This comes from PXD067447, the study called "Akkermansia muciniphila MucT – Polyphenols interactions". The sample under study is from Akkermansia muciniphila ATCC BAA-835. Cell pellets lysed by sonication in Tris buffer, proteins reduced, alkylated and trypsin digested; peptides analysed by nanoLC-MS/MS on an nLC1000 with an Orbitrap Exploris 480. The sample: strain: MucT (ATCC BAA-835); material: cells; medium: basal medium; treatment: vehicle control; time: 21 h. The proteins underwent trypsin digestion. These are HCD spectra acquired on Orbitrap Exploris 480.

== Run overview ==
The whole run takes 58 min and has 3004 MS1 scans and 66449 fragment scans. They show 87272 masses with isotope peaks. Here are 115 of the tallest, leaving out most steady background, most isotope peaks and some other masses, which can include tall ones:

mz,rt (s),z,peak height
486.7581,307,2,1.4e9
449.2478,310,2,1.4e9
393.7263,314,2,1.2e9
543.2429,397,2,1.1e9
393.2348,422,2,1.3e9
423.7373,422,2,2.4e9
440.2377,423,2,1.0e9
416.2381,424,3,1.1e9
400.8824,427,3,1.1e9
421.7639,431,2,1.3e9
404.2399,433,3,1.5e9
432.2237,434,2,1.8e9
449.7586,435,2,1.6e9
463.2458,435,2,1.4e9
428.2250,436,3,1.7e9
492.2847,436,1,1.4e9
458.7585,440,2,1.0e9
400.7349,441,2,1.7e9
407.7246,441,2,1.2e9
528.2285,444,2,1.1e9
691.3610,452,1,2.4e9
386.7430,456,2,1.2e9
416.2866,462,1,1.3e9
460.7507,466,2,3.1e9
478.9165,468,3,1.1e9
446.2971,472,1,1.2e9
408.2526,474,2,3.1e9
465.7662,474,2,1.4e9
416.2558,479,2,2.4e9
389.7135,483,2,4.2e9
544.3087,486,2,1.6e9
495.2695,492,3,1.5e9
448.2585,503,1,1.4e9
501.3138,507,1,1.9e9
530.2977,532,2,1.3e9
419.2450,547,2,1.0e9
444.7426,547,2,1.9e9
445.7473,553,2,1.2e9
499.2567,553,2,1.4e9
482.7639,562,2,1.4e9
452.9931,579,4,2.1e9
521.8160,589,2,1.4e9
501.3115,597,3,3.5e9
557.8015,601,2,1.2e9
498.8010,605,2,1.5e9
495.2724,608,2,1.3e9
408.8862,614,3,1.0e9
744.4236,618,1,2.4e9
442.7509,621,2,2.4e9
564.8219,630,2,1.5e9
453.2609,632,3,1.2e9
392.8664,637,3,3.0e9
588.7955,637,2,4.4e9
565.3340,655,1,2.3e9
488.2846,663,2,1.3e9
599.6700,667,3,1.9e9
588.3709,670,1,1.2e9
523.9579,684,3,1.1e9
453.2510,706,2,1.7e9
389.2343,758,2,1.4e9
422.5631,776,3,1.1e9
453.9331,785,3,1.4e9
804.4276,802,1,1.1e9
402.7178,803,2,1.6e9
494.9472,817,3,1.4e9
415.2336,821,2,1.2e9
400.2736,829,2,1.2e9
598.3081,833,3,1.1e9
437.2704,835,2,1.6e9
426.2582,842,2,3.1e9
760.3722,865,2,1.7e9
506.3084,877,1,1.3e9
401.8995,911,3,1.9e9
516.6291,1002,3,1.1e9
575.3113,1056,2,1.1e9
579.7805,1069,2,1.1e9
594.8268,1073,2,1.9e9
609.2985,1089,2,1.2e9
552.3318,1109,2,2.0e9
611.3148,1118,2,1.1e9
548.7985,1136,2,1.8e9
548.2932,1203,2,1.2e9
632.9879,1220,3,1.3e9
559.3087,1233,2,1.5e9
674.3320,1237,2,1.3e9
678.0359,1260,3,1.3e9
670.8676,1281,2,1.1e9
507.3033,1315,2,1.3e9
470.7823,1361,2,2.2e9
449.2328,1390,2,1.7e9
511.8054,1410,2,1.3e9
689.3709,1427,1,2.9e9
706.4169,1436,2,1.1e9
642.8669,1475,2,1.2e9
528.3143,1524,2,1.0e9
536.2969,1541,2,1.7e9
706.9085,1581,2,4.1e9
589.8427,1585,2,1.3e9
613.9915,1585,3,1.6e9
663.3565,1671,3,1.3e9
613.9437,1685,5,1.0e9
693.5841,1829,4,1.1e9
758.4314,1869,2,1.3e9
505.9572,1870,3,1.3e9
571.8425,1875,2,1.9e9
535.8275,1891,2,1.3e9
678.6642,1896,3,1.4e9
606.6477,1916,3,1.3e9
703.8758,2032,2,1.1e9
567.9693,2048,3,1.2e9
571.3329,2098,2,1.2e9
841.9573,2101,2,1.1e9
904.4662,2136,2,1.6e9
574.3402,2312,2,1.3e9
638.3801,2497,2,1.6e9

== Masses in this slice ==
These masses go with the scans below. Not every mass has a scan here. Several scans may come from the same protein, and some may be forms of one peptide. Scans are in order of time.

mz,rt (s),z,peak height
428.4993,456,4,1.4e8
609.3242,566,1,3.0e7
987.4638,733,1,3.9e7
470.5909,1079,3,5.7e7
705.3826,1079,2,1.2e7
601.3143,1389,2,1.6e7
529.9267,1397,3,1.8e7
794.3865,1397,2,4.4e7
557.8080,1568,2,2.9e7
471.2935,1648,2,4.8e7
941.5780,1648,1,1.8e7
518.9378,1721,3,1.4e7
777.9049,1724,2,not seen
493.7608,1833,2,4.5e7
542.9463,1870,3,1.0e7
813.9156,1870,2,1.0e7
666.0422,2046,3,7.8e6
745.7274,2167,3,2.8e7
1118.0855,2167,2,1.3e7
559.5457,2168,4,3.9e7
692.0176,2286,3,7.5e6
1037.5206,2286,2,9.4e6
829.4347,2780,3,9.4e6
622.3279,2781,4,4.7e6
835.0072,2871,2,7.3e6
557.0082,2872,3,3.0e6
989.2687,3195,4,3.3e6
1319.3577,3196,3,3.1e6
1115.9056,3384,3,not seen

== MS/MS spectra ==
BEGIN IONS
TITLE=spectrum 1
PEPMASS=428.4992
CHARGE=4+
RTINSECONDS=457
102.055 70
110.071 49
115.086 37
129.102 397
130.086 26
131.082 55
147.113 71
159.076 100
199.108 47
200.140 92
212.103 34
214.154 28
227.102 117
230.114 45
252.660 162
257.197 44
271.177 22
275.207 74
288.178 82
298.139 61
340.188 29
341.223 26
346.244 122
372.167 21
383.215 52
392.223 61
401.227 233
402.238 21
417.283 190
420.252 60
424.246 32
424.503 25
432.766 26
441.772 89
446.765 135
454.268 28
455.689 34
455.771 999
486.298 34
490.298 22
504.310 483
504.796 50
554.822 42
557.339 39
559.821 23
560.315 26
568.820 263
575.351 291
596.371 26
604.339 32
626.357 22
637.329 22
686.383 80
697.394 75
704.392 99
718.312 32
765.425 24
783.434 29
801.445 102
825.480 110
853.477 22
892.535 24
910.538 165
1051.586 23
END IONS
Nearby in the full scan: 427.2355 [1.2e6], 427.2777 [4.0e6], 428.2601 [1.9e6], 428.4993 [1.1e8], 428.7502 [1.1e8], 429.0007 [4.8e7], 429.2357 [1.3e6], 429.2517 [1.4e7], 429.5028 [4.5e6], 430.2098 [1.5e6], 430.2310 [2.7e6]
Rank 1: none found

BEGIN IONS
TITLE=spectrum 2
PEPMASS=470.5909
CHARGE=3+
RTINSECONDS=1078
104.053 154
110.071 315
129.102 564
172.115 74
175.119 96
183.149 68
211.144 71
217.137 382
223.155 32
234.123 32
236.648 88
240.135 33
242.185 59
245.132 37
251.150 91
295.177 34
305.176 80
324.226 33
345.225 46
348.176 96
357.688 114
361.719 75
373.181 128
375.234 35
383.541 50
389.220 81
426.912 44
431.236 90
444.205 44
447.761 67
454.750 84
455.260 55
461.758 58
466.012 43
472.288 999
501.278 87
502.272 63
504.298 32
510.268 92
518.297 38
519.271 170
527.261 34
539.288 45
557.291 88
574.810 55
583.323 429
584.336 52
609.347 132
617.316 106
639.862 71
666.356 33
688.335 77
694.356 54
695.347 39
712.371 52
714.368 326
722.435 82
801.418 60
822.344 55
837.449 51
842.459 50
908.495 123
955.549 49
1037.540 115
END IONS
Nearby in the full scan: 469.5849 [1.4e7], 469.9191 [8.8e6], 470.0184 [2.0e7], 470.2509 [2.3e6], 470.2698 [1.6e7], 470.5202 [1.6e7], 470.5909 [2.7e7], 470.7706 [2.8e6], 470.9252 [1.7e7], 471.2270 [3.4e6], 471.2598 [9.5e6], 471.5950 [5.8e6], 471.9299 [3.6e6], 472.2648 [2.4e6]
Rank 1: MLKEADLHPSLR (99%)
Peak identities: y1 at 175.119; y3 at 375.234; y4 at 472.288; y4 2+ at 236.648; y5 at 609.347; y5 2+ at 305.176; y6 at 722.435; y6 2+ at 361.719; y7 at 837.449; y8 at 908.495; y8 2+ at 454.750; y9 at 1037.540; y9 2+ at 519.271; y10 2+ at 583.323; y11 2+ at 639.862; y11 3+ at 426.912; b2 at 245.132; b4 at 502.272; b6 at 688.335; b7 at 801.418; y4-NH3 at 455.260; y9-H2O 2+ at 510.268; y10-NH3 2+ at 574.810; a2 at 217.137; internal LH-CO at 223.155; internal LK at 242.185; internal LH at 251.150; internal KEAD at 444.205; Imm-M at 104.053; Imm-H at 110.071
Likely also present: RTDKPNPLLKPWQQR (4+), giving b3 at 373.181; y3 at 431.236; b4 at 501.278; y4 at 617.316; b6 at 712.371; y5 at 714.368; y6 at 842.459; y7 at 955.549

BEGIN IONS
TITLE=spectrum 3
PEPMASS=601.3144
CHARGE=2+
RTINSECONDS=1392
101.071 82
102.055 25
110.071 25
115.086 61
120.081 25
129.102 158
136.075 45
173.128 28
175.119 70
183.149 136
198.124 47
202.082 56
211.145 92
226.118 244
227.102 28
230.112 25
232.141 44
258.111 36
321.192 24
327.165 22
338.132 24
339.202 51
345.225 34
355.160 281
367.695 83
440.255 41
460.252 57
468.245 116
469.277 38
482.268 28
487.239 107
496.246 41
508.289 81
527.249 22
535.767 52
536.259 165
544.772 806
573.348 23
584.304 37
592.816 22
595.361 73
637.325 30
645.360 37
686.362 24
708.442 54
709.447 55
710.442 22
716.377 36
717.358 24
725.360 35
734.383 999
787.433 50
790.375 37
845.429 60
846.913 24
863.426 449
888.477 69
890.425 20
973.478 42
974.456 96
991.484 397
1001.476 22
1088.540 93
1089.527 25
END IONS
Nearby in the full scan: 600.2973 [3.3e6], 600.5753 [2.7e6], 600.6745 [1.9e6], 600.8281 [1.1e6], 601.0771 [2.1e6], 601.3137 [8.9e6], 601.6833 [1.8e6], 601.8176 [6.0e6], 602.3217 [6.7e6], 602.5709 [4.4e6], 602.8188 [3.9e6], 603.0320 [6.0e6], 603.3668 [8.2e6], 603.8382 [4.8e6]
Rank 1: LPQEPEYLGR (99%)
Peak identities: y1 at 175.119; y2 at 232.141; y3 at 345.225; y4 at 508.289; y5 at 637.325; y6 at 734.383; y6 2+ at 367.695; y7 at 863.426; y8 at 991.484; y8 2+ at 496.246; y9 at 1088.540; y9 2+ at 544.772; b2 at 211.145; b3 at 339.202; b4 at 468.245; y6-H2O at 716.377; y6-NH3 at 717.358; y8-H2O at 973.478; y8-NH3 at 974.456; y8-H2O 2+ at 487.239; y9-H2O 2+ at 535.767; y9-NH3 2+ at 536.259; b3-H2O at 321.192; a2 at 183.149; internal PQ-CO at 198.124; internal PQ at 226.118; internal EP at 227.102; internal PQE at 355.160; Imm-Q at 101.071; Imm-E at 102.055; Imm-Y at 136.075

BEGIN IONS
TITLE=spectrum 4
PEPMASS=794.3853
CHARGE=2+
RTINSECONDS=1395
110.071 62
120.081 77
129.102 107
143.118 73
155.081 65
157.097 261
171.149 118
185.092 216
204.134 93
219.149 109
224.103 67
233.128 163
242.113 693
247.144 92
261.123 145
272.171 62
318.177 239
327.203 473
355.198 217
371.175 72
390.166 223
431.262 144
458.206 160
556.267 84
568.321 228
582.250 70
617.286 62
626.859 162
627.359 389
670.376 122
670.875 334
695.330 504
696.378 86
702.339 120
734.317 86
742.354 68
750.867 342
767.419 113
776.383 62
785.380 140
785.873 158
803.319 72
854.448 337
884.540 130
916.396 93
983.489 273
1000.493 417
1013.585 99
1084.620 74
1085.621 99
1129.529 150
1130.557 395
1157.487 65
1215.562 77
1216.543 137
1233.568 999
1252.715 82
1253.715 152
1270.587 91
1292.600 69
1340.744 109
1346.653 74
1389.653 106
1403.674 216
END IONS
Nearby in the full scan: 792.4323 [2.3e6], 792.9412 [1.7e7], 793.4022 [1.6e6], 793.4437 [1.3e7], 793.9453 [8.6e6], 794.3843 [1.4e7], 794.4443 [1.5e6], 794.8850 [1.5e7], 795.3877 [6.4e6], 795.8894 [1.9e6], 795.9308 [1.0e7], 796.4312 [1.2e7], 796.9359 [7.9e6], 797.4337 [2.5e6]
Rank 1: SPGICFESAQHLNGK (99%)
Peak identities: y2 at 204.134; y3 at 318.177; y4 at 431.262; y5 at 568.321; y6 at 696.378; y7 at 767.419; y8 at 854.448; y9 at 983.489; y10 at 1130.557; y11 at 1233.568; y11 2+ at 617.286; y12 at 1346.653; y13 at 1403.674; y13 2+ at 702.339; y14 2+ at 750.867; b2 at 185.092; b3 at 242.113; b4 at 355.198; b5 at 458.206; b7 at 734.317; b12 at 1270.587; y1-H2O at 129.102; y11-H2O at 1215.562; y11-NH3 at 1216.543; y14-NH3 2+ at 742.354; b3-H2O at 224.103; a2 at 157.097; a4 at 327.203; precursor-H2O 2+ at 785.380; precursor-NH3 2+ at 785.873; internal PG at 155.081; internal PGIC at 371.175; Imm-H at 110.071; Imm-F at 120.081

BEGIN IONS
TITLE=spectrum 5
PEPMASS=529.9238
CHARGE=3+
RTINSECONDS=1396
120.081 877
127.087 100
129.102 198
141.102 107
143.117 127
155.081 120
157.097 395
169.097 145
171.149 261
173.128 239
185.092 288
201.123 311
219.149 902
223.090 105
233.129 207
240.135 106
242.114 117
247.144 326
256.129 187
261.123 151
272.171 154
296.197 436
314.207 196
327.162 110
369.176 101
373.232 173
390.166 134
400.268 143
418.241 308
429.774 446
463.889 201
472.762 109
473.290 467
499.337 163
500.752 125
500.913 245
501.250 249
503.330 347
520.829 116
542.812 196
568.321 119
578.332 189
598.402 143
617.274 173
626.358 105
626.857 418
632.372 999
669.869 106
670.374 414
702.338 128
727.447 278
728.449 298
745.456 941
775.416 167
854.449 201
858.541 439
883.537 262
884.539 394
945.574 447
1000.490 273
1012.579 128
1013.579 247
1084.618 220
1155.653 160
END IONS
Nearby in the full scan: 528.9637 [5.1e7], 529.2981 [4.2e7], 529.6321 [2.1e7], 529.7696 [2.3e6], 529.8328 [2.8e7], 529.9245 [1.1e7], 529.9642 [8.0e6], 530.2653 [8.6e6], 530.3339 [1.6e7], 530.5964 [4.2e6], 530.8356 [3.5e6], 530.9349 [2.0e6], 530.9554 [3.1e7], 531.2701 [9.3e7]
The same neutral mass as scan 4, in a different charge state and at about the same time. The peaks in common include scan 4's b2, b3, y5, y8 and y13 2+.
Rank 1: SPGICFESAQHLNGK (90%)
Peak identities: y5 at 568.321; y8 at 854.449; y13 2+ at 702.338; y14 3+ at 500.913; b2 at 185.092; b3 at 242.114; y1-H2O at 129.102; a2 at 157.097; Imm-F at 120.081; y14 3+ iso1 at 501.250
Likely also present: FVSPAAEGVEVVKPR (3+), giving b2 at 247.144; y2 at 272.171; y3 at 400.268; y4 at 499.337; y5 at 598.402; y6 at 727.447; y8 at 883.537; y9 at 1012.579

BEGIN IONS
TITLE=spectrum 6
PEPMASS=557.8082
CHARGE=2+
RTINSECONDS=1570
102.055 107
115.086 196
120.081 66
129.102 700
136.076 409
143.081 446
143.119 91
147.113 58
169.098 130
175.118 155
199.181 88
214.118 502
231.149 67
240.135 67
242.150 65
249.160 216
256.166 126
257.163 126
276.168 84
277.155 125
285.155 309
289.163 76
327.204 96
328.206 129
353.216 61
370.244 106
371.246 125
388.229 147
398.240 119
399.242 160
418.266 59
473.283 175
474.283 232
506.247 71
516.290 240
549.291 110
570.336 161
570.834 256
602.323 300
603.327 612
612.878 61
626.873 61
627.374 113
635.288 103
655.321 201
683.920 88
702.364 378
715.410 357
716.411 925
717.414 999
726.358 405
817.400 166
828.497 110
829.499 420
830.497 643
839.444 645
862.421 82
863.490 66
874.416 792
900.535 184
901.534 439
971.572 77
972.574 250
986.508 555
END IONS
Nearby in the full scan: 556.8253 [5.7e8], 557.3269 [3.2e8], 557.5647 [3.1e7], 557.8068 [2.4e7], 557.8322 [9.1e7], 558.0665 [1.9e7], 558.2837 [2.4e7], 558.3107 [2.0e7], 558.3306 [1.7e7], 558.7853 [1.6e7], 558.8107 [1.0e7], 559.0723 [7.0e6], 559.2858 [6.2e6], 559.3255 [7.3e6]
Rank 1: KFLATTFMR (99%)
Peak identities: y1 at 175.118; y5 at 655.321; y6 at 726.358; y7 at 839.444; y8 at 986.508; b2 at 276.168; b3-H2O at 371.246; precursor-NH3 2+ at 549.291; Imm-F at 120.081
Likely also present: AAAALIEANIR (2+), giving b2 at 143.081; b3 at 214.118; b4 at 285.155; b5 at 398.240; y4 at 473.283; y5 at 602.323; y6 at 715.410; y7 at 828.497

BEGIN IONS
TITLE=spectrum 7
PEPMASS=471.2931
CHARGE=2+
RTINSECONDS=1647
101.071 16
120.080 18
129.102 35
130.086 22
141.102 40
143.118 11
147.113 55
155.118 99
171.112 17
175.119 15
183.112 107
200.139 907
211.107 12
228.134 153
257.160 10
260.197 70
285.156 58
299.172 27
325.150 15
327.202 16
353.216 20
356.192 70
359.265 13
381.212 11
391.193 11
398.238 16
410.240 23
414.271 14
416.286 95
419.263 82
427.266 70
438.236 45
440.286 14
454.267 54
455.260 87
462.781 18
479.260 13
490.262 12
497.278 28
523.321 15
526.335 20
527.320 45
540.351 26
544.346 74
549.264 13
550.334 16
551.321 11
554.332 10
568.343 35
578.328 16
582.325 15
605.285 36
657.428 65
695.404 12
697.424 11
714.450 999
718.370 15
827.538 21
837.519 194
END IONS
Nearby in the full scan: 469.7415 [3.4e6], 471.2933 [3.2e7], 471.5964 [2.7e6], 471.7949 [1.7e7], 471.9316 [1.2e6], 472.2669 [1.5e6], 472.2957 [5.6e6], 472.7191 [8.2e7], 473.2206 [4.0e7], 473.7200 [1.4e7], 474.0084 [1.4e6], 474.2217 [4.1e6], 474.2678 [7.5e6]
Rank 1: NIGLQGVLK (99%)
Peak identities: y1 at 147.113; y2 at 260.197; y3 at 359.265; y4 at 416.286; y5 at 544.346; y6 at 657.428; y7 at 714.450; y8 at 827.538; y8 2+ at 414.271; b2 at 228.134; b3 at 285.156; b4 at 398.238; y1-H2O at 129.102; y1-NH3 at 130.086; y5-NH3 at 527.320; y7-NH3 at 697.424; b2-NH3 at 211.107; b4-NH3 at 381.212; a2 at 200.139; a3 at 257.160; precursor-NH3 2+ at 462.781; internal IG-CO at 143.118; internal IG at 171.112; internal GLQ at 299.172; internal GLQG at 356.192; Imm-Q at 101.071

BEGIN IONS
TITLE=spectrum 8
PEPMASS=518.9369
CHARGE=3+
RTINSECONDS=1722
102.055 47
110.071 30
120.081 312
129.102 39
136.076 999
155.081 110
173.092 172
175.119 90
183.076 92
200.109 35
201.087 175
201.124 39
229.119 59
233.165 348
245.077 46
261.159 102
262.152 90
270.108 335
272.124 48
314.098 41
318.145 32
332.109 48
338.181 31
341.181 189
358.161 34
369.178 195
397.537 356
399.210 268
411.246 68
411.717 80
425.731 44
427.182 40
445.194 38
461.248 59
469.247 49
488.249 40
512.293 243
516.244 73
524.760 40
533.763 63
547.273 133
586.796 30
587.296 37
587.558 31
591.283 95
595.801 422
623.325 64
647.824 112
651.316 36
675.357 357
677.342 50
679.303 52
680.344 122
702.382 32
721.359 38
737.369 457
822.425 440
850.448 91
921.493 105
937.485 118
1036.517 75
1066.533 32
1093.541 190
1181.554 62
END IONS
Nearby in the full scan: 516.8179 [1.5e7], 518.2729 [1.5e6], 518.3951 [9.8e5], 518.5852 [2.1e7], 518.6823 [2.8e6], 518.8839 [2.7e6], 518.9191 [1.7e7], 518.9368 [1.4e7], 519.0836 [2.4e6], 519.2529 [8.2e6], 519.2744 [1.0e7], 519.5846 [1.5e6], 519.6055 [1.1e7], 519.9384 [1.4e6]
Rank 1: LFLDESLGGPDHVR (99%)
Peak identities: y1 at 175.119; y3 at 411.246; y5 at 623.325; y6 at 680.344; y7 at 737.369; y8 at 850.448; y8 2+ at 425.731; y9 at 937.485; y9 2+ at 469.247; y10 at 1066.533; y10 2+ at 533.763; y11 at 1181.554; y11 2+ at 591.283; y12 2+ at 647.824; y13 2+ at 721.359; b2 at 261.159; y10-H2O 2+ at 524.760; a2 at 233.165; internal GPD at 270.108; internal DES-H2O at 314.098; internal DES at 332.109; internal LDE at 358.161; internal LDES at 445.194; Imm-E at 102.055; Imm-H at 110.071; Imm-F at 120.081

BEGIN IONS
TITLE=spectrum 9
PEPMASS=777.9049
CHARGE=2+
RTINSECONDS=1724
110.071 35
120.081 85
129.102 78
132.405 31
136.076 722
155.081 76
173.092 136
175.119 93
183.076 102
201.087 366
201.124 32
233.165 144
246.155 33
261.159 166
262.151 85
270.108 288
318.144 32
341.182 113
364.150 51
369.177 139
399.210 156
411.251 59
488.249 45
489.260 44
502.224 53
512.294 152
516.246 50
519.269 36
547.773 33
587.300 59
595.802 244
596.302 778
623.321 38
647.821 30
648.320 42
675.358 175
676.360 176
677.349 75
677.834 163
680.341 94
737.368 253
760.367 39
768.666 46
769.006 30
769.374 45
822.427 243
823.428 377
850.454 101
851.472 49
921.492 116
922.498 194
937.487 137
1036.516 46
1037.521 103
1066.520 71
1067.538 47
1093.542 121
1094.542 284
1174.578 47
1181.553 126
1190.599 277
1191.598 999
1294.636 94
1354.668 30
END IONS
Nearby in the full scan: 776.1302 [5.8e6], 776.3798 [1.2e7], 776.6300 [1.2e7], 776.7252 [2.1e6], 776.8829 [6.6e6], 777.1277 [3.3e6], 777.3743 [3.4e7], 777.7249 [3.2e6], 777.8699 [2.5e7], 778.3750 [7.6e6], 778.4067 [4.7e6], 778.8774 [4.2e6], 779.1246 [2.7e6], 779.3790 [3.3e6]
The same neutral mass as scan 8, at another charge and at about the same time. The peaks in common include scan 8's y5, y6, y7, y8, y9, y10, y11 and y12 2+.
Rank 1: LFLDESLGGPDHVR (90%)
Peak identities: y1 at 175.119; y3 at 411.251; y5 at 623.321; y6 at 680.341; y7 at 737.368; y8 at 850.454; y9 at 937.487; y10 at 1066.520; y11 at 1181.553; y12 at 1294.636; y12 2+ at 647.821; b2 at 261.159; a2 at 233.165; precursor-NH3 2+ at 769.374; Imm-H at 110.071; Imm-F at 120.081; y12 2+ iso1 at 648.320

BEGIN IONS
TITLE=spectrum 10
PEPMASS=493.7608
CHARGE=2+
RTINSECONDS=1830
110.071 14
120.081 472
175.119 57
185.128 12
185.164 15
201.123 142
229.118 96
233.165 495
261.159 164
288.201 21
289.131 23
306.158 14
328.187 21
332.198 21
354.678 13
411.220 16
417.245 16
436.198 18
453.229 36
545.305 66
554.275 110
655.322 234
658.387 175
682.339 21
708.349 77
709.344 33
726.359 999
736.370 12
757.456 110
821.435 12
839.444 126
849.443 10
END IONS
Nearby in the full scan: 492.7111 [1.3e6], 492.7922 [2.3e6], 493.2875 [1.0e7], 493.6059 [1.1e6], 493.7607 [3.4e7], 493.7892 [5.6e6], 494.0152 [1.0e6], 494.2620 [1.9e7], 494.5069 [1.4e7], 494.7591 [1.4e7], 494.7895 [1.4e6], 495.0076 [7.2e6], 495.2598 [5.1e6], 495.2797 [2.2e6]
Against scan 6, the neutral mass is about 128.09 Da lighter. Shared peaks include that scan's y1, y5, y6 and y7.
Rank 1: FLATTFMR (99%)
Peak identities: y1 at 175.119; y2 at 306.158; y3 at 453.229; y4 at 554.275; y5 at 655.322; y6 at 726.359; y7 at 839.444; b2 at 261.159; b3 at 332.198; y2-NH3 at 289.131; y3-NH3 at 436.198; y6-H2O at 708.349; y6-H2O 2+ at 354.678; y7-H2O at 821.435; y7-H2O 2+ at 411.220; a2 at 233.165; internal LA at 185.128; Imm-F at 120.081
Likely also present: DLVLQELR (2+), giving b2 at 229.118; y2 at 288.201; b3 at 328.187; y3 at 417.245; y4 at 545.305; y5 at 658.387; y6 at 757.456

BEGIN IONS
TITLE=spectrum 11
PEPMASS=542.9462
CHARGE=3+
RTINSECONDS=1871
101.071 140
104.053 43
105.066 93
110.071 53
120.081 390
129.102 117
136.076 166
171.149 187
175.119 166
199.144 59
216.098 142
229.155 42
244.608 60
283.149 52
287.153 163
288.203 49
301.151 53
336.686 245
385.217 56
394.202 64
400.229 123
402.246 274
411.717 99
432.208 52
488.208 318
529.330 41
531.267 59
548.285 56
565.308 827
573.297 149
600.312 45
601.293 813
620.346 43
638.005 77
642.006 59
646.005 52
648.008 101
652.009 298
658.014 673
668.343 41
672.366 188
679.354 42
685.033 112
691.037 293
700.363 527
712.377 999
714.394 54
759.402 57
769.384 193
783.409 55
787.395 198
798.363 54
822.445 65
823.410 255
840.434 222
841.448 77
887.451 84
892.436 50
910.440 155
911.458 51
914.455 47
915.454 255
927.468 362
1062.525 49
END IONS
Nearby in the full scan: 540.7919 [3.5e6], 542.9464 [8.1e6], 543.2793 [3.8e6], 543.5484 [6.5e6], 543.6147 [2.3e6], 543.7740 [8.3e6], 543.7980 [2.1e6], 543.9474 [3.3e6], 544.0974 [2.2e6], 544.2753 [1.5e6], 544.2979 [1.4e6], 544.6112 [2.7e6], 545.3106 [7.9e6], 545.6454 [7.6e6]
Rank 1: TDRDIVSQFYNIR (99%)
Peak identities: y1 at 175.119; y2 at 288.203; y3 at 402.246; y4 at 565.308; y5 at 712.377; y6 at 840.434; y7 at 927.468; b4 at 488.208; b4 2+ at 244.608; b5 at 601.293; b5 2+ at 301.151; b6 at 700.363; b7 at 787.395; b7 2+ at 394.202; b8 at 915.454; b9 at 1062.525; y3-NH3 at 385.217; y4-NH3 at 548.285; y6-NH3 at 823.410; y7-NH3 at 910.440; b7-H2O at 769.384; a5 at 573.297; a6 at 672.366; a7 at 759.402; internal SQ at 216.098; Imm-Q at 101.071; Imm-F at 120.081; Imm-Y at 136.076

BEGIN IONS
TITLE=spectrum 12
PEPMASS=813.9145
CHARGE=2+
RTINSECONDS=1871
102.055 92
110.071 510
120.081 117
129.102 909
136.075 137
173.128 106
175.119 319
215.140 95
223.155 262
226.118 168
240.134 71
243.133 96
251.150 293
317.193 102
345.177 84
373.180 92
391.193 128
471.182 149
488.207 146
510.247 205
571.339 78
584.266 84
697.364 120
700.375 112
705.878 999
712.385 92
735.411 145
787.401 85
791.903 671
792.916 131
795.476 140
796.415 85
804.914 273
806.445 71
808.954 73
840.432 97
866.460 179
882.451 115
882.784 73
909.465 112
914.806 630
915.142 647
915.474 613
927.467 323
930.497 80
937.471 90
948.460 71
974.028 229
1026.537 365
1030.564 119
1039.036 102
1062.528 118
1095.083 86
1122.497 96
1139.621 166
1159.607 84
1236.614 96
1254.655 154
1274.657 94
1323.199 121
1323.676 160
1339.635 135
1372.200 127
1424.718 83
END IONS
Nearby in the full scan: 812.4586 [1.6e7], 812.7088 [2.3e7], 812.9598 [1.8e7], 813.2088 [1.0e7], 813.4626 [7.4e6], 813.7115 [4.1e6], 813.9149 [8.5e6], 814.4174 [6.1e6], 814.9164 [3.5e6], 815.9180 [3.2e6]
The same neutral mass as scan 11, at another charge and at about the same time. Shared peaks include scan 11's b4, b6, b7, b9, y1, y5, y6 and y7.
Rank 1: TDRDIVSQFYNIR (99%)
Peak identities: y1 at 175.119; y5 at 712.385; y6 at 840.432; y7 at 927.467; y8 at 1026.537; y9 at 1139.621; y10 at 1254.655; y11 2+ at 705.878; b3 at 373.180; b4 at 488.207; b6 at 700.375; b7 at 787.401; b9 at 1062.528; b11 at 1339.635; y7-H2O at 909.465; y10-H2O at 1236.614; y11-NH3 2+ at 697.364; b4-NH3 at 471.182; b5-NH3 at 584.266; precursor-H2O 2+ at 804.914; Imm-F at 120.081; Imm-Y at 136.075

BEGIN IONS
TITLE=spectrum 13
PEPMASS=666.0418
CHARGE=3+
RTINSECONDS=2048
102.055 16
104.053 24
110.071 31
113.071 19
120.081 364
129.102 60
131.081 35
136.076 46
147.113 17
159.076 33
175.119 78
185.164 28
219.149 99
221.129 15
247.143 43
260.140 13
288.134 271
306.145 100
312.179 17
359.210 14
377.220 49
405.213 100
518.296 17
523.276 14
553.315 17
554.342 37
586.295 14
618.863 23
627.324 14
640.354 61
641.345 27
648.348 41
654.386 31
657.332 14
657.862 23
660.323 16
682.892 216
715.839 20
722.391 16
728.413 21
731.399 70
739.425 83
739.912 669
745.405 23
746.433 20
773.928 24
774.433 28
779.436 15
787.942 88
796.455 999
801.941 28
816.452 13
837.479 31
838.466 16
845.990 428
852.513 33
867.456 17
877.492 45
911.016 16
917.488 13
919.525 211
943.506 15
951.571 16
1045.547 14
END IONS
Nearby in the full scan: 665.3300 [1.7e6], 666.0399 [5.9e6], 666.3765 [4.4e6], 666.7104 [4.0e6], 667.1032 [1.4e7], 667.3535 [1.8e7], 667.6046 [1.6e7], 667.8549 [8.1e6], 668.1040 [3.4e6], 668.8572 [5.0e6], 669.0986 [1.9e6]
Rank 1: GTFVINGAERVIVSQLHR (99%)
Peak identities: y1 at 175.119; y2 at 312.179; y4 at 553.315; y5 at 640.354; y6 at 739.425; y7 at 852.513; y8 at 951.571; y9 2+ at 554.342; y10 2+ at 618.863; y11 2+ at 654.386; y12 2+ at 682.892; y13 2+ at 739.912; y14 2+ at 796.455; y15 2+ at 845.990; y16 2+ at 919.525; b2 at 159.076; b3 at 306.145; b4 at 405.213; b5 at 518.296; b10 at 1045.547; b10 2+ at 523.276; y13-NH3 2+ at 731.399; y14-NH3 2+ at 787.942; y15-NH3 2+ at 837.479; y16-NH3 2+ at 911.016; b3-H2O at 288.134; a2 at 131.081; a4 at 377.220; internal FV-CO at 219.149; internal FV at 247.143; Imm-E at 102.055; Imm-H at 110.071; Imm-F at 120.081

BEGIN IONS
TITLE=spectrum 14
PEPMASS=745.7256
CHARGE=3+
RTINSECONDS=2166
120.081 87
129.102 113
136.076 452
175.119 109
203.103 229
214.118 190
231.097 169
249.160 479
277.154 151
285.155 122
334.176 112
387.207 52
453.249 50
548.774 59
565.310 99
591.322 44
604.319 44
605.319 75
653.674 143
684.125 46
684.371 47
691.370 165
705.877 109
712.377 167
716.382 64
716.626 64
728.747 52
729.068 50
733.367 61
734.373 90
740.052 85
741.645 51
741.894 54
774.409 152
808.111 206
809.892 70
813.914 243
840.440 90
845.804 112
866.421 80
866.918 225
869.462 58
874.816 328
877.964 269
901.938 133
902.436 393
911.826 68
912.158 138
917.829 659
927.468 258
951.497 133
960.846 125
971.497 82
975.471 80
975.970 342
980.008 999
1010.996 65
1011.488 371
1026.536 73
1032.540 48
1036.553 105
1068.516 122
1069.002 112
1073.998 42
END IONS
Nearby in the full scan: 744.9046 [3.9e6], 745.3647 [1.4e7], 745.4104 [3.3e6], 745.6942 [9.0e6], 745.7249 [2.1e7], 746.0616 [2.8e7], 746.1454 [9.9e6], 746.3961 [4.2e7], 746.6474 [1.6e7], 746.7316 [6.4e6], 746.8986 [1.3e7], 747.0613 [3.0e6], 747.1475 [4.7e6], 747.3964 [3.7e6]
Relative to scan 11, the neutral mass is about 608.34 Da heavier. Shared peaks include scan 11's y1, y4, y5, y6 and y7. Moved by the same mass, divided by the ion's charge: that scan's b4 2+ to 548.774 (b9 2+ here), b5 2+ to 605.319 (b10 2+ here).
Rank 1: YLGFKTDRDIVSQFYNIR (99%)
Peak identities: y1 at 175.119; y4 at 565.310; y5 at 712.377; y6 at 840.440; y7 at 927.468; y8 at 1026.536; y11 2+ at 705.877; y13 2+ at 813.914; y14 2+ at 877.964; y15 2+ at 951.497; y16 2+ at 980.008; y16 3+ at 653.674; y17 2+ at 1036.553; y17 3+ at 691.370; b2 at 277.154; b3 at 334.176; b9 2+ at 548.774; b10 2+ at 605.319; y16-NH3 2+ at 971.497; a2 at 249.160; precursor-NH3 3+ at 740.052; Imm-F at 120.081; Imm-Y at 136.076

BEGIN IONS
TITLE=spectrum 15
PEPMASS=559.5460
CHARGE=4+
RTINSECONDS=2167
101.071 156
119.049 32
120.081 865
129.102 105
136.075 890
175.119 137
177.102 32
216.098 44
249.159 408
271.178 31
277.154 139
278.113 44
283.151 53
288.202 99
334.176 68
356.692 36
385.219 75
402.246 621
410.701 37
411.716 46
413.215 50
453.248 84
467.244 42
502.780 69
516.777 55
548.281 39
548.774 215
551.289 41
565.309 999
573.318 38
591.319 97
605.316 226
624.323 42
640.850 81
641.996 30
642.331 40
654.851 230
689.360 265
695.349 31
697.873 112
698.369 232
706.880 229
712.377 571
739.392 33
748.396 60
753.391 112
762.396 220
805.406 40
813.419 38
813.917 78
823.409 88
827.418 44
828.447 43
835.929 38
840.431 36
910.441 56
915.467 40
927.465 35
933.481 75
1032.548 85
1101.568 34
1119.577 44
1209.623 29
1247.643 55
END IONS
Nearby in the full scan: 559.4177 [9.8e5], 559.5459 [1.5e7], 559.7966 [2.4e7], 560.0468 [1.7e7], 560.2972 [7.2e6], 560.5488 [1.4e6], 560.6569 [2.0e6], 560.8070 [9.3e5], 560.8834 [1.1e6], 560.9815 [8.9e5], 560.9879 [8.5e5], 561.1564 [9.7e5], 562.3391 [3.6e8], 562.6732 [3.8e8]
The same neutral mass as scan 14, at another charge and at about the same time. Recurring here: that scan's b9 2+, b10 2+, y1, y4, y5, y6, y7 and y13 2+.
Rank 1: YLGFKTDRDIVSQFYNIR (99%)
Peak identities: y1 at 175.119; y2 at 288.202; y3 at 402.246; y4 at 565.309; y5 at 712.377; y5 2+ at 356.692; y6 at 840.431; y7 at 927.465; y13 2+ at 813.917; b2 at 277.154; b3 at 334.176; b7 2+ at 413.215; b9 2+ at 548.774; b10 at 1209.623; b10 2+ at 605.316; b11 2+ at 654.851; b12 2+ at 698.369; b13 2+ at 762.396; b14 2+ at 835.929; y2-NH3 at 271.178; y3-NH3 at 385.219; y4-NH3 at 548.281; y5-NH3 at 695.349; y6-NH3 at 823.409; y7-NH3 at 910.441; y13-NH3 2+ at 805.406; b12-H2O 2+ at 689.360; b13-H2O 2+ at 753.391; b14-NH3 2+ at 827.418; a2 at 249.159; internal SQ at 216.098; internal YN at 278.113; Imm-Q at 101.071; Imm-F at 120.081; Imm-Y at 136.075

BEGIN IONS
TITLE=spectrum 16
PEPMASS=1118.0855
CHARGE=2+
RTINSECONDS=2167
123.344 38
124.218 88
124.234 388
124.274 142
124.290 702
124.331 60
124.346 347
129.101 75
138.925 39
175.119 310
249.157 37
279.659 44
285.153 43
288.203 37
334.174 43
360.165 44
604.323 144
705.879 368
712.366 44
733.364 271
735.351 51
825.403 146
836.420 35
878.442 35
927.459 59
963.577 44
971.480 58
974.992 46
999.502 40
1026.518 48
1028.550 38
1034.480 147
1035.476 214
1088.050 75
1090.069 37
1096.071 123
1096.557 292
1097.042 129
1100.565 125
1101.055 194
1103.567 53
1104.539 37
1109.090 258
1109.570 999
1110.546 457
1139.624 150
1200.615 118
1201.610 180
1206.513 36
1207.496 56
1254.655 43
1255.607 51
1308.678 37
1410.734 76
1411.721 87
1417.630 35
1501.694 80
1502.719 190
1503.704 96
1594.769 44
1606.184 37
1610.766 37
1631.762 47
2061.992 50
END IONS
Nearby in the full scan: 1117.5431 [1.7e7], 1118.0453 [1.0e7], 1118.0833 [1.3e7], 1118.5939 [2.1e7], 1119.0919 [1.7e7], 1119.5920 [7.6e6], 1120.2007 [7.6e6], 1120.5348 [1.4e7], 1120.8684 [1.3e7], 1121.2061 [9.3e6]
The same neutral mass as scan 14, in a different charge state and at about the same time. The peaks in common include that scan's b3, y1, y5, y7, y8 and y11 2+.
Rank 1: YLGFKTDRDIVSQFYNIR (99%)
Peak identities: y1 at 175.119; y2 at 288.203; y5 at 712.366; y7 at 927.459; y8 at 1026.518; y9 at 1139.624; y10 at 1254.655; y11 at 1410.734; y11 2+ at 705.879; b3 at 334.174; b7 at 825.403; b9 at 1096.557; b11 at 1308.678; y16-NH3 2+ at 971.480; a2 at 249.157; precursor-H2O 2+ at 1109.090; precursor-NH3 2+ at 1109.570
Likely also present: VNAFANALARGDWDEAGVAMR (2+), giving b3 at 285.153; y6 at 604.323; y7 at 733.364; y11 at 1206.513

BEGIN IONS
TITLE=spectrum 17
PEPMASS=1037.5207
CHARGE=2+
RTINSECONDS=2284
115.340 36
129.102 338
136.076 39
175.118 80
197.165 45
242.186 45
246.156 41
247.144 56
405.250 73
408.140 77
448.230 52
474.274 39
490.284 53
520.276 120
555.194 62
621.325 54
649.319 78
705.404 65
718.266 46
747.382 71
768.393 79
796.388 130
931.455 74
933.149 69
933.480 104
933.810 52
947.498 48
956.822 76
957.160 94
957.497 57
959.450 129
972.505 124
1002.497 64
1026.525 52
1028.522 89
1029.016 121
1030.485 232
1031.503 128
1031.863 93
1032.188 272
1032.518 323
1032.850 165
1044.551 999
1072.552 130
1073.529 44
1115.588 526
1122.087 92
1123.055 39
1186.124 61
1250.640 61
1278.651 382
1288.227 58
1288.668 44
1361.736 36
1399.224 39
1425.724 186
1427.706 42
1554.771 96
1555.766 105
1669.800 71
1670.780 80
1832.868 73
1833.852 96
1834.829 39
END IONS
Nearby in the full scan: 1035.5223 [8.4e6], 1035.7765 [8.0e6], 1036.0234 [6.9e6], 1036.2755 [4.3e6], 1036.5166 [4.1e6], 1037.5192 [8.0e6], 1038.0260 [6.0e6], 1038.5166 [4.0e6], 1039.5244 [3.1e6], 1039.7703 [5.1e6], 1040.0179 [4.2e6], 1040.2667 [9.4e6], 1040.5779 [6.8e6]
Rank 1: KIYDEFYAPSIQEMIAR (99%)
Peak identities: y1 at 175.118; y2 at 246.156; y4 at 490.284; y6 at 747.382; y8 at 947.498; y9 at 1044.551; y10 at 1115.588; y11 at 1278.651; y12 at 1425.724; y13 at 1554.771; y14 at 1669.800; y15 at 1832.868; b2 at 242.186; b3 at 405.250; b4 at 520.276; b5 at 649.319; b6 at 796.388; b7 at 959.450; b8 at 1030.485; a5 at 621.325; a6 at 768.393; a7 at 931.455; a8 at 1002.497; precursor-H2O 2+ at 1028.522; precursor-NH3 2+ at 1029.016; internal YDE at 408.140; Imm-Y at 136.076; y13 iso1 at 1555.766

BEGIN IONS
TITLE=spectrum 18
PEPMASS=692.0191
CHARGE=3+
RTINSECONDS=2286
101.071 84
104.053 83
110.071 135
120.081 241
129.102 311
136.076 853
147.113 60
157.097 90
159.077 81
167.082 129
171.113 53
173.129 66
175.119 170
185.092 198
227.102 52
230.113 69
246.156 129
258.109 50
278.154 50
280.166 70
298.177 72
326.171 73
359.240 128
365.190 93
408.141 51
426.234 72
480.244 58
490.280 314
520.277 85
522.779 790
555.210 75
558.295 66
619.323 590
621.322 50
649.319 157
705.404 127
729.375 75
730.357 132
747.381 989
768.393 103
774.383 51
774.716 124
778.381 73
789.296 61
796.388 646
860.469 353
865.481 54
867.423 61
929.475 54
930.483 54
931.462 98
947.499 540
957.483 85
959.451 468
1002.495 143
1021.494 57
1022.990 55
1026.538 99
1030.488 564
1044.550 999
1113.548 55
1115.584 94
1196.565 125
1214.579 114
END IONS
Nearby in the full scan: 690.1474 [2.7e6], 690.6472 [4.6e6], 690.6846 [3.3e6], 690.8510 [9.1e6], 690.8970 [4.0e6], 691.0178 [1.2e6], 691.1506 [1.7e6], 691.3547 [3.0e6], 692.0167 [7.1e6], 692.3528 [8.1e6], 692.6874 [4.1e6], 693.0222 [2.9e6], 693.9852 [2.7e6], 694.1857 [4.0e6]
Same neutral mass as scan 17, in a different charge state and at about the same time. Recurring here: scan 17's b8, y1, y2, y4, y6, y8, y9 and y10.
Rank 1: KIYDEFYAPSIQEMIAR (99%)
Peak identities: y1 at 175.119; y2 at 246.156; y3 at 359.240; y4 at 490.280; y5 at 619.323; y6 at 747.381; y7 at 860.469; y8 at 947.499; y9 at 1044.550; y9 2+ at 522.779; y10 at 1115.584; y10 2+ at 558.295; b4 at 520.277; b5 at 649.319; b6 at 796.388; b7 at 959.451; b8 at 1030.488; b10 at 1214.579; y6-H2O at 729.375; y6-NH3 at 730.357; y6-H2O 2+ at 365.190; y9-H2O at 1026.538; b6-H2O at 778.381; b10-H2O at 1196.565; a5 at 621.322; a6 at 768.393; a7 at 931.462; a8 at 1002.495; internal PS-CO at 157.097; internal PS-H2O at 167.082; internal PS at 185.092; internal QE-CO at 230.113; internal QE at 258.109; internal PSI-H2O at 280.166; internal PSI at 298.177; internal YDE at 408.141; internal PSIQ at 426.234; internal YDEF at 555.210; Imm-Q at 101.071; Imm-M at 104.053; Imm-F at 120.081; Imm-Y at 136.076

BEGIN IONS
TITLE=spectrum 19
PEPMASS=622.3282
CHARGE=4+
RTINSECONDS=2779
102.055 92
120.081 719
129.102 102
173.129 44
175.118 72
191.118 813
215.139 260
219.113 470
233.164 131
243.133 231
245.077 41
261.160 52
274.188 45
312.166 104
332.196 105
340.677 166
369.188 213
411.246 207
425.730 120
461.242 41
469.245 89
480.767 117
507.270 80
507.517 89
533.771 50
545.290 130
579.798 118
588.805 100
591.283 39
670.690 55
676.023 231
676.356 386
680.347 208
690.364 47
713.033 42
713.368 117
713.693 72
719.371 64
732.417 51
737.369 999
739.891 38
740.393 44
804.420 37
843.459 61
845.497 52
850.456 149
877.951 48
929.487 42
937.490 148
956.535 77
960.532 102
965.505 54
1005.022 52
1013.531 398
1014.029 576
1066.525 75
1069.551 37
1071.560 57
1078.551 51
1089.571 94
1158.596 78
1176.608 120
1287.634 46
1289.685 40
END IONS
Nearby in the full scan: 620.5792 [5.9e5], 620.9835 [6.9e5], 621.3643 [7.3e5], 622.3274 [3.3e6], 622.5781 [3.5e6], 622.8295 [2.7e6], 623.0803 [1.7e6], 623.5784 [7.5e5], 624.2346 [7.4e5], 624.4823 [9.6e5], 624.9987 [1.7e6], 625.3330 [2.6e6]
Relative to scan 9, the neutral mass is about 931.49 Da heavier. The peaks in common include scan 9's y1, y3, y6, y7, y8, y9 and y10.
Rank 1: AFIEPAFRLFLDESLGGPDHVR (99%)
Peak identities: y1 at 175.118; y2 at 274.188; y3 at 411.246; y5 2+ at 312.166; y6 at 680.347; y6 2+ at 340.677; y7 at 737.369; y7 2+ at 369.188; y8 at 850.456; y8 2+ at 425.730; y9 at 937.490; y9 2+ at 469.245; y10 at 1066.525; y10 2+ at 533.771; y11 2+ at 591.283; y16 2+ at 929.487; y18 2+ at 1013.531; y18 3+ at 676.023; b2 at 219.113; b3 at 332.196; b4 at 461.242; y18-NH3 2+ at 1005.022; y19-NH3 2+ at 1069.551; a2 at 191.118; internal IE-CO at 215.139; internal FI-CO at 233.164; internal IE at 243.133; internal DE at 245.077; internal FI at 261.160; internal PAFRLF at 732.417; Imm-E at 102.055; Imm-F at 120.081; y18 3+ iso1 at 676.356; y18 2+ iso1 at 1014.029

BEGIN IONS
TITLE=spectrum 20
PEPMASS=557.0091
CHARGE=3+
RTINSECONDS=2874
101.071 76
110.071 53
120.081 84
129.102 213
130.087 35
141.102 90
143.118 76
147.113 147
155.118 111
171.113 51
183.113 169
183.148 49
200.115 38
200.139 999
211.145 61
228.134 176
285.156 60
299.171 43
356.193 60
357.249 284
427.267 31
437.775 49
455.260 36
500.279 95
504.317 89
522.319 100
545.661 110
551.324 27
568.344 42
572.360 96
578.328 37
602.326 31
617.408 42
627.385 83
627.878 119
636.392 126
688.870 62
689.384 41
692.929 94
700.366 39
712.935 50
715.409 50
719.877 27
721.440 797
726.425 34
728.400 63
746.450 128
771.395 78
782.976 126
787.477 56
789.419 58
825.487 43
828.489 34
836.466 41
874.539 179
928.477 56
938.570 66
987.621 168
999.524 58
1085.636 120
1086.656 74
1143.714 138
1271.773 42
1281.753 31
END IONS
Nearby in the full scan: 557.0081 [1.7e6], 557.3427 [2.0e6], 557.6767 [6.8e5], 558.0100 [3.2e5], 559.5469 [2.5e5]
Relative to scan 7, this peptide measures about 727.43 Da heavier. The peaks in common include scan 7's b2, b3 and y1. Shifted by that mass: scan 7's y2 to 987.621 (y8 here), y4 to 1143.714 (y10 here), y5 to 1271.773 (y11 here).
Rank 1: NIGLQGVLKEIFPIK (99%)
Peak identities: y1 at 147.113; y3 at 357.249; y4 at 504.317; y5 at 617.408; y6 at 746.450; y7 at 874.539; y7 2+ at 437.775; y8 at 987.621; y10 at 1143.714; y10 2+ at 572.360; y11 at 1271.773; y11 2+ at 636.392; y12 2+ at 692.929; y13 2+ at 721.440; b2 at 228.134; b3 at 285.156; y1-H2O at 129.102; y1-NH3 at 130.087; y11-H2O 2+ at 627.385; y11-NH3 2+ at 627.878; y13-NH3 2+ at 712.935; a2 at 200.139; precursor-NH3 3+ at 551.324; internal IG-CO at 143.118; internal IG at 171.113; internal PI-CO at 183.148; internal PI at 211.145; internal GLQ at 299.171; internal GLQG at 356.193; Imm-Q at 101.071; Imm-F at 120.081

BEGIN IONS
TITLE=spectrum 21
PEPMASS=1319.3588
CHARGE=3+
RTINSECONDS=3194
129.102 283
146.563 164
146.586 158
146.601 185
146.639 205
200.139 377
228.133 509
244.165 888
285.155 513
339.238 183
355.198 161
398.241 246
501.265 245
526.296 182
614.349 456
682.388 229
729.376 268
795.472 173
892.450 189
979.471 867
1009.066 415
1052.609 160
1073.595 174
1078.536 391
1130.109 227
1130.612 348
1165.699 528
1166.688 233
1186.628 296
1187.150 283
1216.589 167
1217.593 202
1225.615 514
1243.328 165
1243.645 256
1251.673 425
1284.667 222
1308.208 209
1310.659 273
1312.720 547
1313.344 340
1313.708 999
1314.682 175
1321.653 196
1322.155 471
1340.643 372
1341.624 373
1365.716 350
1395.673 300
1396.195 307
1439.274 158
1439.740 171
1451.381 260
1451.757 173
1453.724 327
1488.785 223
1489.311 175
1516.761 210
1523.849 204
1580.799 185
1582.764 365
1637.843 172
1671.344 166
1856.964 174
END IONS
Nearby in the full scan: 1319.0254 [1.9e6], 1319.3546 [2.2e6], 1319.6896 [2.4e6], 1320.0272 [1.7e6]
Rank 1: NIGLQGVLKEIFPIKSYDEN[+0.9840]IELDFVSYDIEQPK picked at isotope +1 (90%)
Peak identities: y2 at 244.165; y4 at 501.265; y5 at 614.349; y6 at 729.376; y7 at 892.450; y8 at 979.471; y9 at 1078.536; y10 at 1225.615; y11 at 1340.643; y12 at 1453.724; y13 at 1582.764; y22 2+ at 1322.155; y23 2+ at 1395.673; y25 2+ at 1516.761; y26 2+ at 1580.799; b2 at 228.133; b3 at 285.155; b4 at 398.241; b5 at 526.296; b7 at 682.388; b8 at 795.472; b10 at 1052.609; b11 at 1165.699; b20 2+ at 1130.612; b21 2+ at 1187.150; b22 2+ at 1251.673; b23 2+ at 1308.208; b24 2+ at 1365.716; b25 2+ at 1439.274; b26 2+ at 1488.785; b29 2+ at 1671.344; y1-H2O at 129.102; y3-NH3 at 355.198; a2 at 200.139; precursor-NH3 3+ at 1313.344; internal PIK at 339.238

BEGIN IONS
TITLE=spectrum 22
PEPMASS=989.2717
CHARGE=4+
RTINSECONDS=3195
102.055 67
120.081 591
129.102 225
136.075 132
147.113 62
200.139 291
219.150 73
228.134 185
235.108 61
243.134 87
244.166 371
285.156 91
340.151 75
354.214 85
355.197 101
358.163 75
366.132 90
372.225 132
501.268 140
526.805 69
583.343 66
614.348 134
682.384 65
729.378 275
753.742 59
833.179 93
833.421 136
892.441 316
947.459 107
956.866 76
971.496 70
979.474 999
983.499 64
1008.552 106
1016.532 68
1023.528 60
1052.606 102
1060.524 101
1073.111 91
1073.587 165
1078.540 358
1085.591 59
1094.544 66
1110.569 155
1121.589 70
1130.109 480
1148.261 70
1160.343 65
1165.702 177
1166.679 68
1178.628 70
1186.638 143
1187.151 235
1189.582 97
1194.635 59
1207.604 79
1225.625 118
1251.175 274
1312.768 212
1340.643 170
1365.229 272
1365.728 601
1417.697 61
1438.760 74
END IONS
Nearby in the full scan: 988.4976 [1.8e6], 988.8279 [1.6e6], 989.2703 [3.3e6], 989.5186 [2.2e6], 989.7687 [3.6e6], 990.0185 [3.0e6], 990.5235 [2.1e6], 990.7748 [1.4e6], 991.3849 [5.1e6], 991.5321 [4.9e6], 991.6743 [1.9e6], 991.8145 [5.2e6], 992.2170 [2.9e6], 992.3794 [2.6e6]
Relative to scan 20, the neutral mass is about 2285.05 Da heavier. Recurring here: scan 20's b2, b3 and y1.
Rank 1: NIGLQGVLKEIFPIKSYDENIELDFVSYDIEQPK (99%)
Peak identities: y1 at 147.113; y2 at 244.166; y3 at 372.225; y4 at 501.268; y5 at 614.348; y6 at 729.378; y7 at 892.441; y8 at 979.474; y9 at 1078.540; y10 at 1225.625; y11 at 1340.643; b2 at 228.134; b3 at 285.156; b7 at 682.384; b10 at 1052.606; b10 2+ at 526.805; b11 at 1165.702; b11 2+ at 583.343; b12 at 1312.768; b18 2+ at 1008.552; b20 2+ at 1130.109; b20 3+ at 753.742; b21 2+ at 1186.638; b22 2+ at 1251.175; b24 2+ at 1365.229; b25 2+ at 1438.760; y1-H2O at 129.102; y3-H2O at 354.214; y3-NH3 at 355.197; y9-H2O at 1060.524; y10-H2O at 1207.604; b20-NH3 2+ at 1121.589; a2 at 200.139; internal EI at 243.134; internal ELD-H2O at 340.151; internal ELD at 358.163; internal SYD at 366.132; Imm-E at 102.055; Imm-F at 120.081; Imm-Y at 136.075; b24 2+ iso1 at 1365.728

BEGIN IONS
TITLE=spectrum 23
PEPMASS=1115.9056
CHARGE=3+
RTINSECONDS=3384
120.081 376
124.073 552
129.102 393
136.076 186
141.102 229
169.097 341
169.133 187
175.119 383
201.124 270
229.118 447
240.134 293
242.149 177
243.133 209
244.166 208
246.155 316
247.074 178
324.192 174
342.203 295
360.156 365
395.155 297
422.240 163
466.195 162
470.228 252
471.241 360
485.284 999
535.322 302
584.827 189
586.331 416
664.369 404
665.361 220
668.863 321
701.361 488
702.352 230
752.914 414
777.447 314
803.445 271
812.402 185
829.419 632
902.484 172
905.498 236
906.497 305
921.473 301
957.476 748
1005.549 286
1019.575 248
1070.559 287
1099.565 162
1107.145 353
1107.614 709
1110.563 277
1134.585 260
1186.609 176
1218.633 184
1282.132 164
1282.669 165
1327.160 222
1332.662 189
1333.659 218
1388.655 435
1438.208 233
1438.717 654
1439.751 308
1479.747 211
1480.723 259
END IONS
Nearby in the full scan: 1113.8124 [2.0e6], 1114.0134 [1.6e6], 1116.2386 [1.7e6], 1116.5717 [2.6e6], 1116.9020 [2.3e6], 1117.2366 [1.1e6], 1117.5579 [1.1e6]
Rank 1: EVIEPPNLIEIQLQSYFDFLQQDTPAAAR (99%)
Peak identities: y1 at 175.119; y2 at 246.155; y5 at 485.284; y6 at 586.331; y7 at 701.361; y8 at 829.419; y9 at 957.476; y10 at 1070.559; y12 at 1332.662; y13 at 1479.747; y25 2+ at 1438.208; b2 at 229.118; b3 at 342.203; b4 at 471.241; b6 at 665.361; b9 at 1005.549; b10 at 1134.585; y8-NH3 at 812.402; y9-H2O 2+ at 470.228; y21-H2O 2+ at 1218.633; b3-H2O at 324.192; a2 at 201.124; internal PA-CO at 141.102; internal PA at 169.097; internal PAA at 240.134; internal IQ at 242.149; internal IE at 243.133; internal PPNL at 422.240; internal PPNLI at 535.322; internal PPNLIE at 664.369; Imm-F at 120.081; Imm-Y at 136.076; y12 iso1 at 1333.659; y25 2+ iso1 at 1438.717

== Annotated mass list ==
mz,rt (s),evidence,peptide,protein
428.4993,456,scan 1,unknown,-
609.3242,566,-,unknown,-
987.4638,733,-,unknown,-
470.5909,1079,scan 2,MLKEADLHPSLR,"Transcriptional regulator, TetR family (B2UNA4)"
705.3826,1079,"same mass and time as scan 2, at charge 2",MLKEADLHPSLR,"Transcriptional regulator, TetR family (B2UNA4)"
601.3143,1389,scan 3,LPQEPEYLGR,"Transcriptional regulator, TetR family (B2UNA4)"
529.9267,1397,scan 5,SPGICFESAQHLNGK,rpoB
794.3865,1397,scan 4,SPGICFESAQHLNGK,rpoB
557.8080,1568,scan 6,KFLATTFMR,rpoB
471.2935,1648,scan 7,NIGLQGVLK,rpoB
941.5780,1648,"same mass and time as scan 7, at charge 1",NIGLQGVLK,rpoB
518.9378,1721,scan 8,LFLDESLGGPDHVR,"Transcriptional regulator, TetR family (B2UNA4)"
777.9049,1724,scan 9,LFLDESLGGPDHVR,"Transcriptional regulator, TetR family (B2UNA4)"
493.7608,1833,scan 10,FLATTFMR,rpoB
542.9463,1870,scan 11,TDRDIVSQFYNIR,rpoB
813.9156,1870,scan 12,TDRDIVSQFYNIR,rpoB
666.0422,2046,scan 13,GTFVINGAERVIVSQLHR,rpoB
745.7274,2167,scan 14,YLGFKTDRDIVSQFYNIR,rpoB
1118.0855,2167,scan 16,YLGFKTDRDIVSQFYNIR,rpoB
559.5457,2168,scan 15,YLGFKTDRDIVSQFYNIR,rpoB
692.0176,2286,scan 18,KIYDEFYAPSIQEMIAR,"Transcriptional regulator, TetR family (B2UNA4)"
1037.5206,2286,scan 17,KIYDEFYAPSIQEMIAR,"Transcriptional regulator, TetR family (B2UNA4)"
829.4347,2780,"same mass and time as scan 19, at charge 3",AFIEPAFRLFLDESLGGPDHVR,"Transcriptional regulator, TetR family (B2UNA4)"
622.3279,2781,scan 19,AFIEPAFRLFLDESLGGPDHVR,"Transcriptional regulator, TetR family (B2UNA4)"
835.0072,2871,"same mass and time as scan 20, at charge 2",NIGLQGVLKEIFPIK,rpoB
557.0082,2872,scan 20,NIGLQGVLKEIFPIK,rpoB
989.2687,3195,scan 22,NIGLQGVLKEIFPIKSYDENIELDFVSYDIEQPK,rpoB
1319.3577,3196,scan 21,NIGLQGVLKEIFPIKSYDEN[+0.9840]IELDFVSYDIEQPK picked at isotope +1,rpoB
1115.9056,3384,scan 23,EVIEPPNLIEIQLQSYFDFLQQDTPAAAR,rpoB

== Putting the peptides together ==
- Scans 2, 3, 8, 9, 17, 18 and 19: 5 peptides of Transcriptional regulator, TetR family (Amuc_0377, B2UNA4). These scans cover residues 80-91, 96-117 and 122-148 of its 224 residues.
- Scans 4, 5, 6, 7, 10, 11, 12, 13, 14, 15, 16, 20, 21, 22 and 23: 10 peptides of DNA-directed RNA polymerase subunit beta (rpoB, B2UQY2). These scans cover residues 12-40, 42-75, 121-153 and 190-216 of its 1312 residues.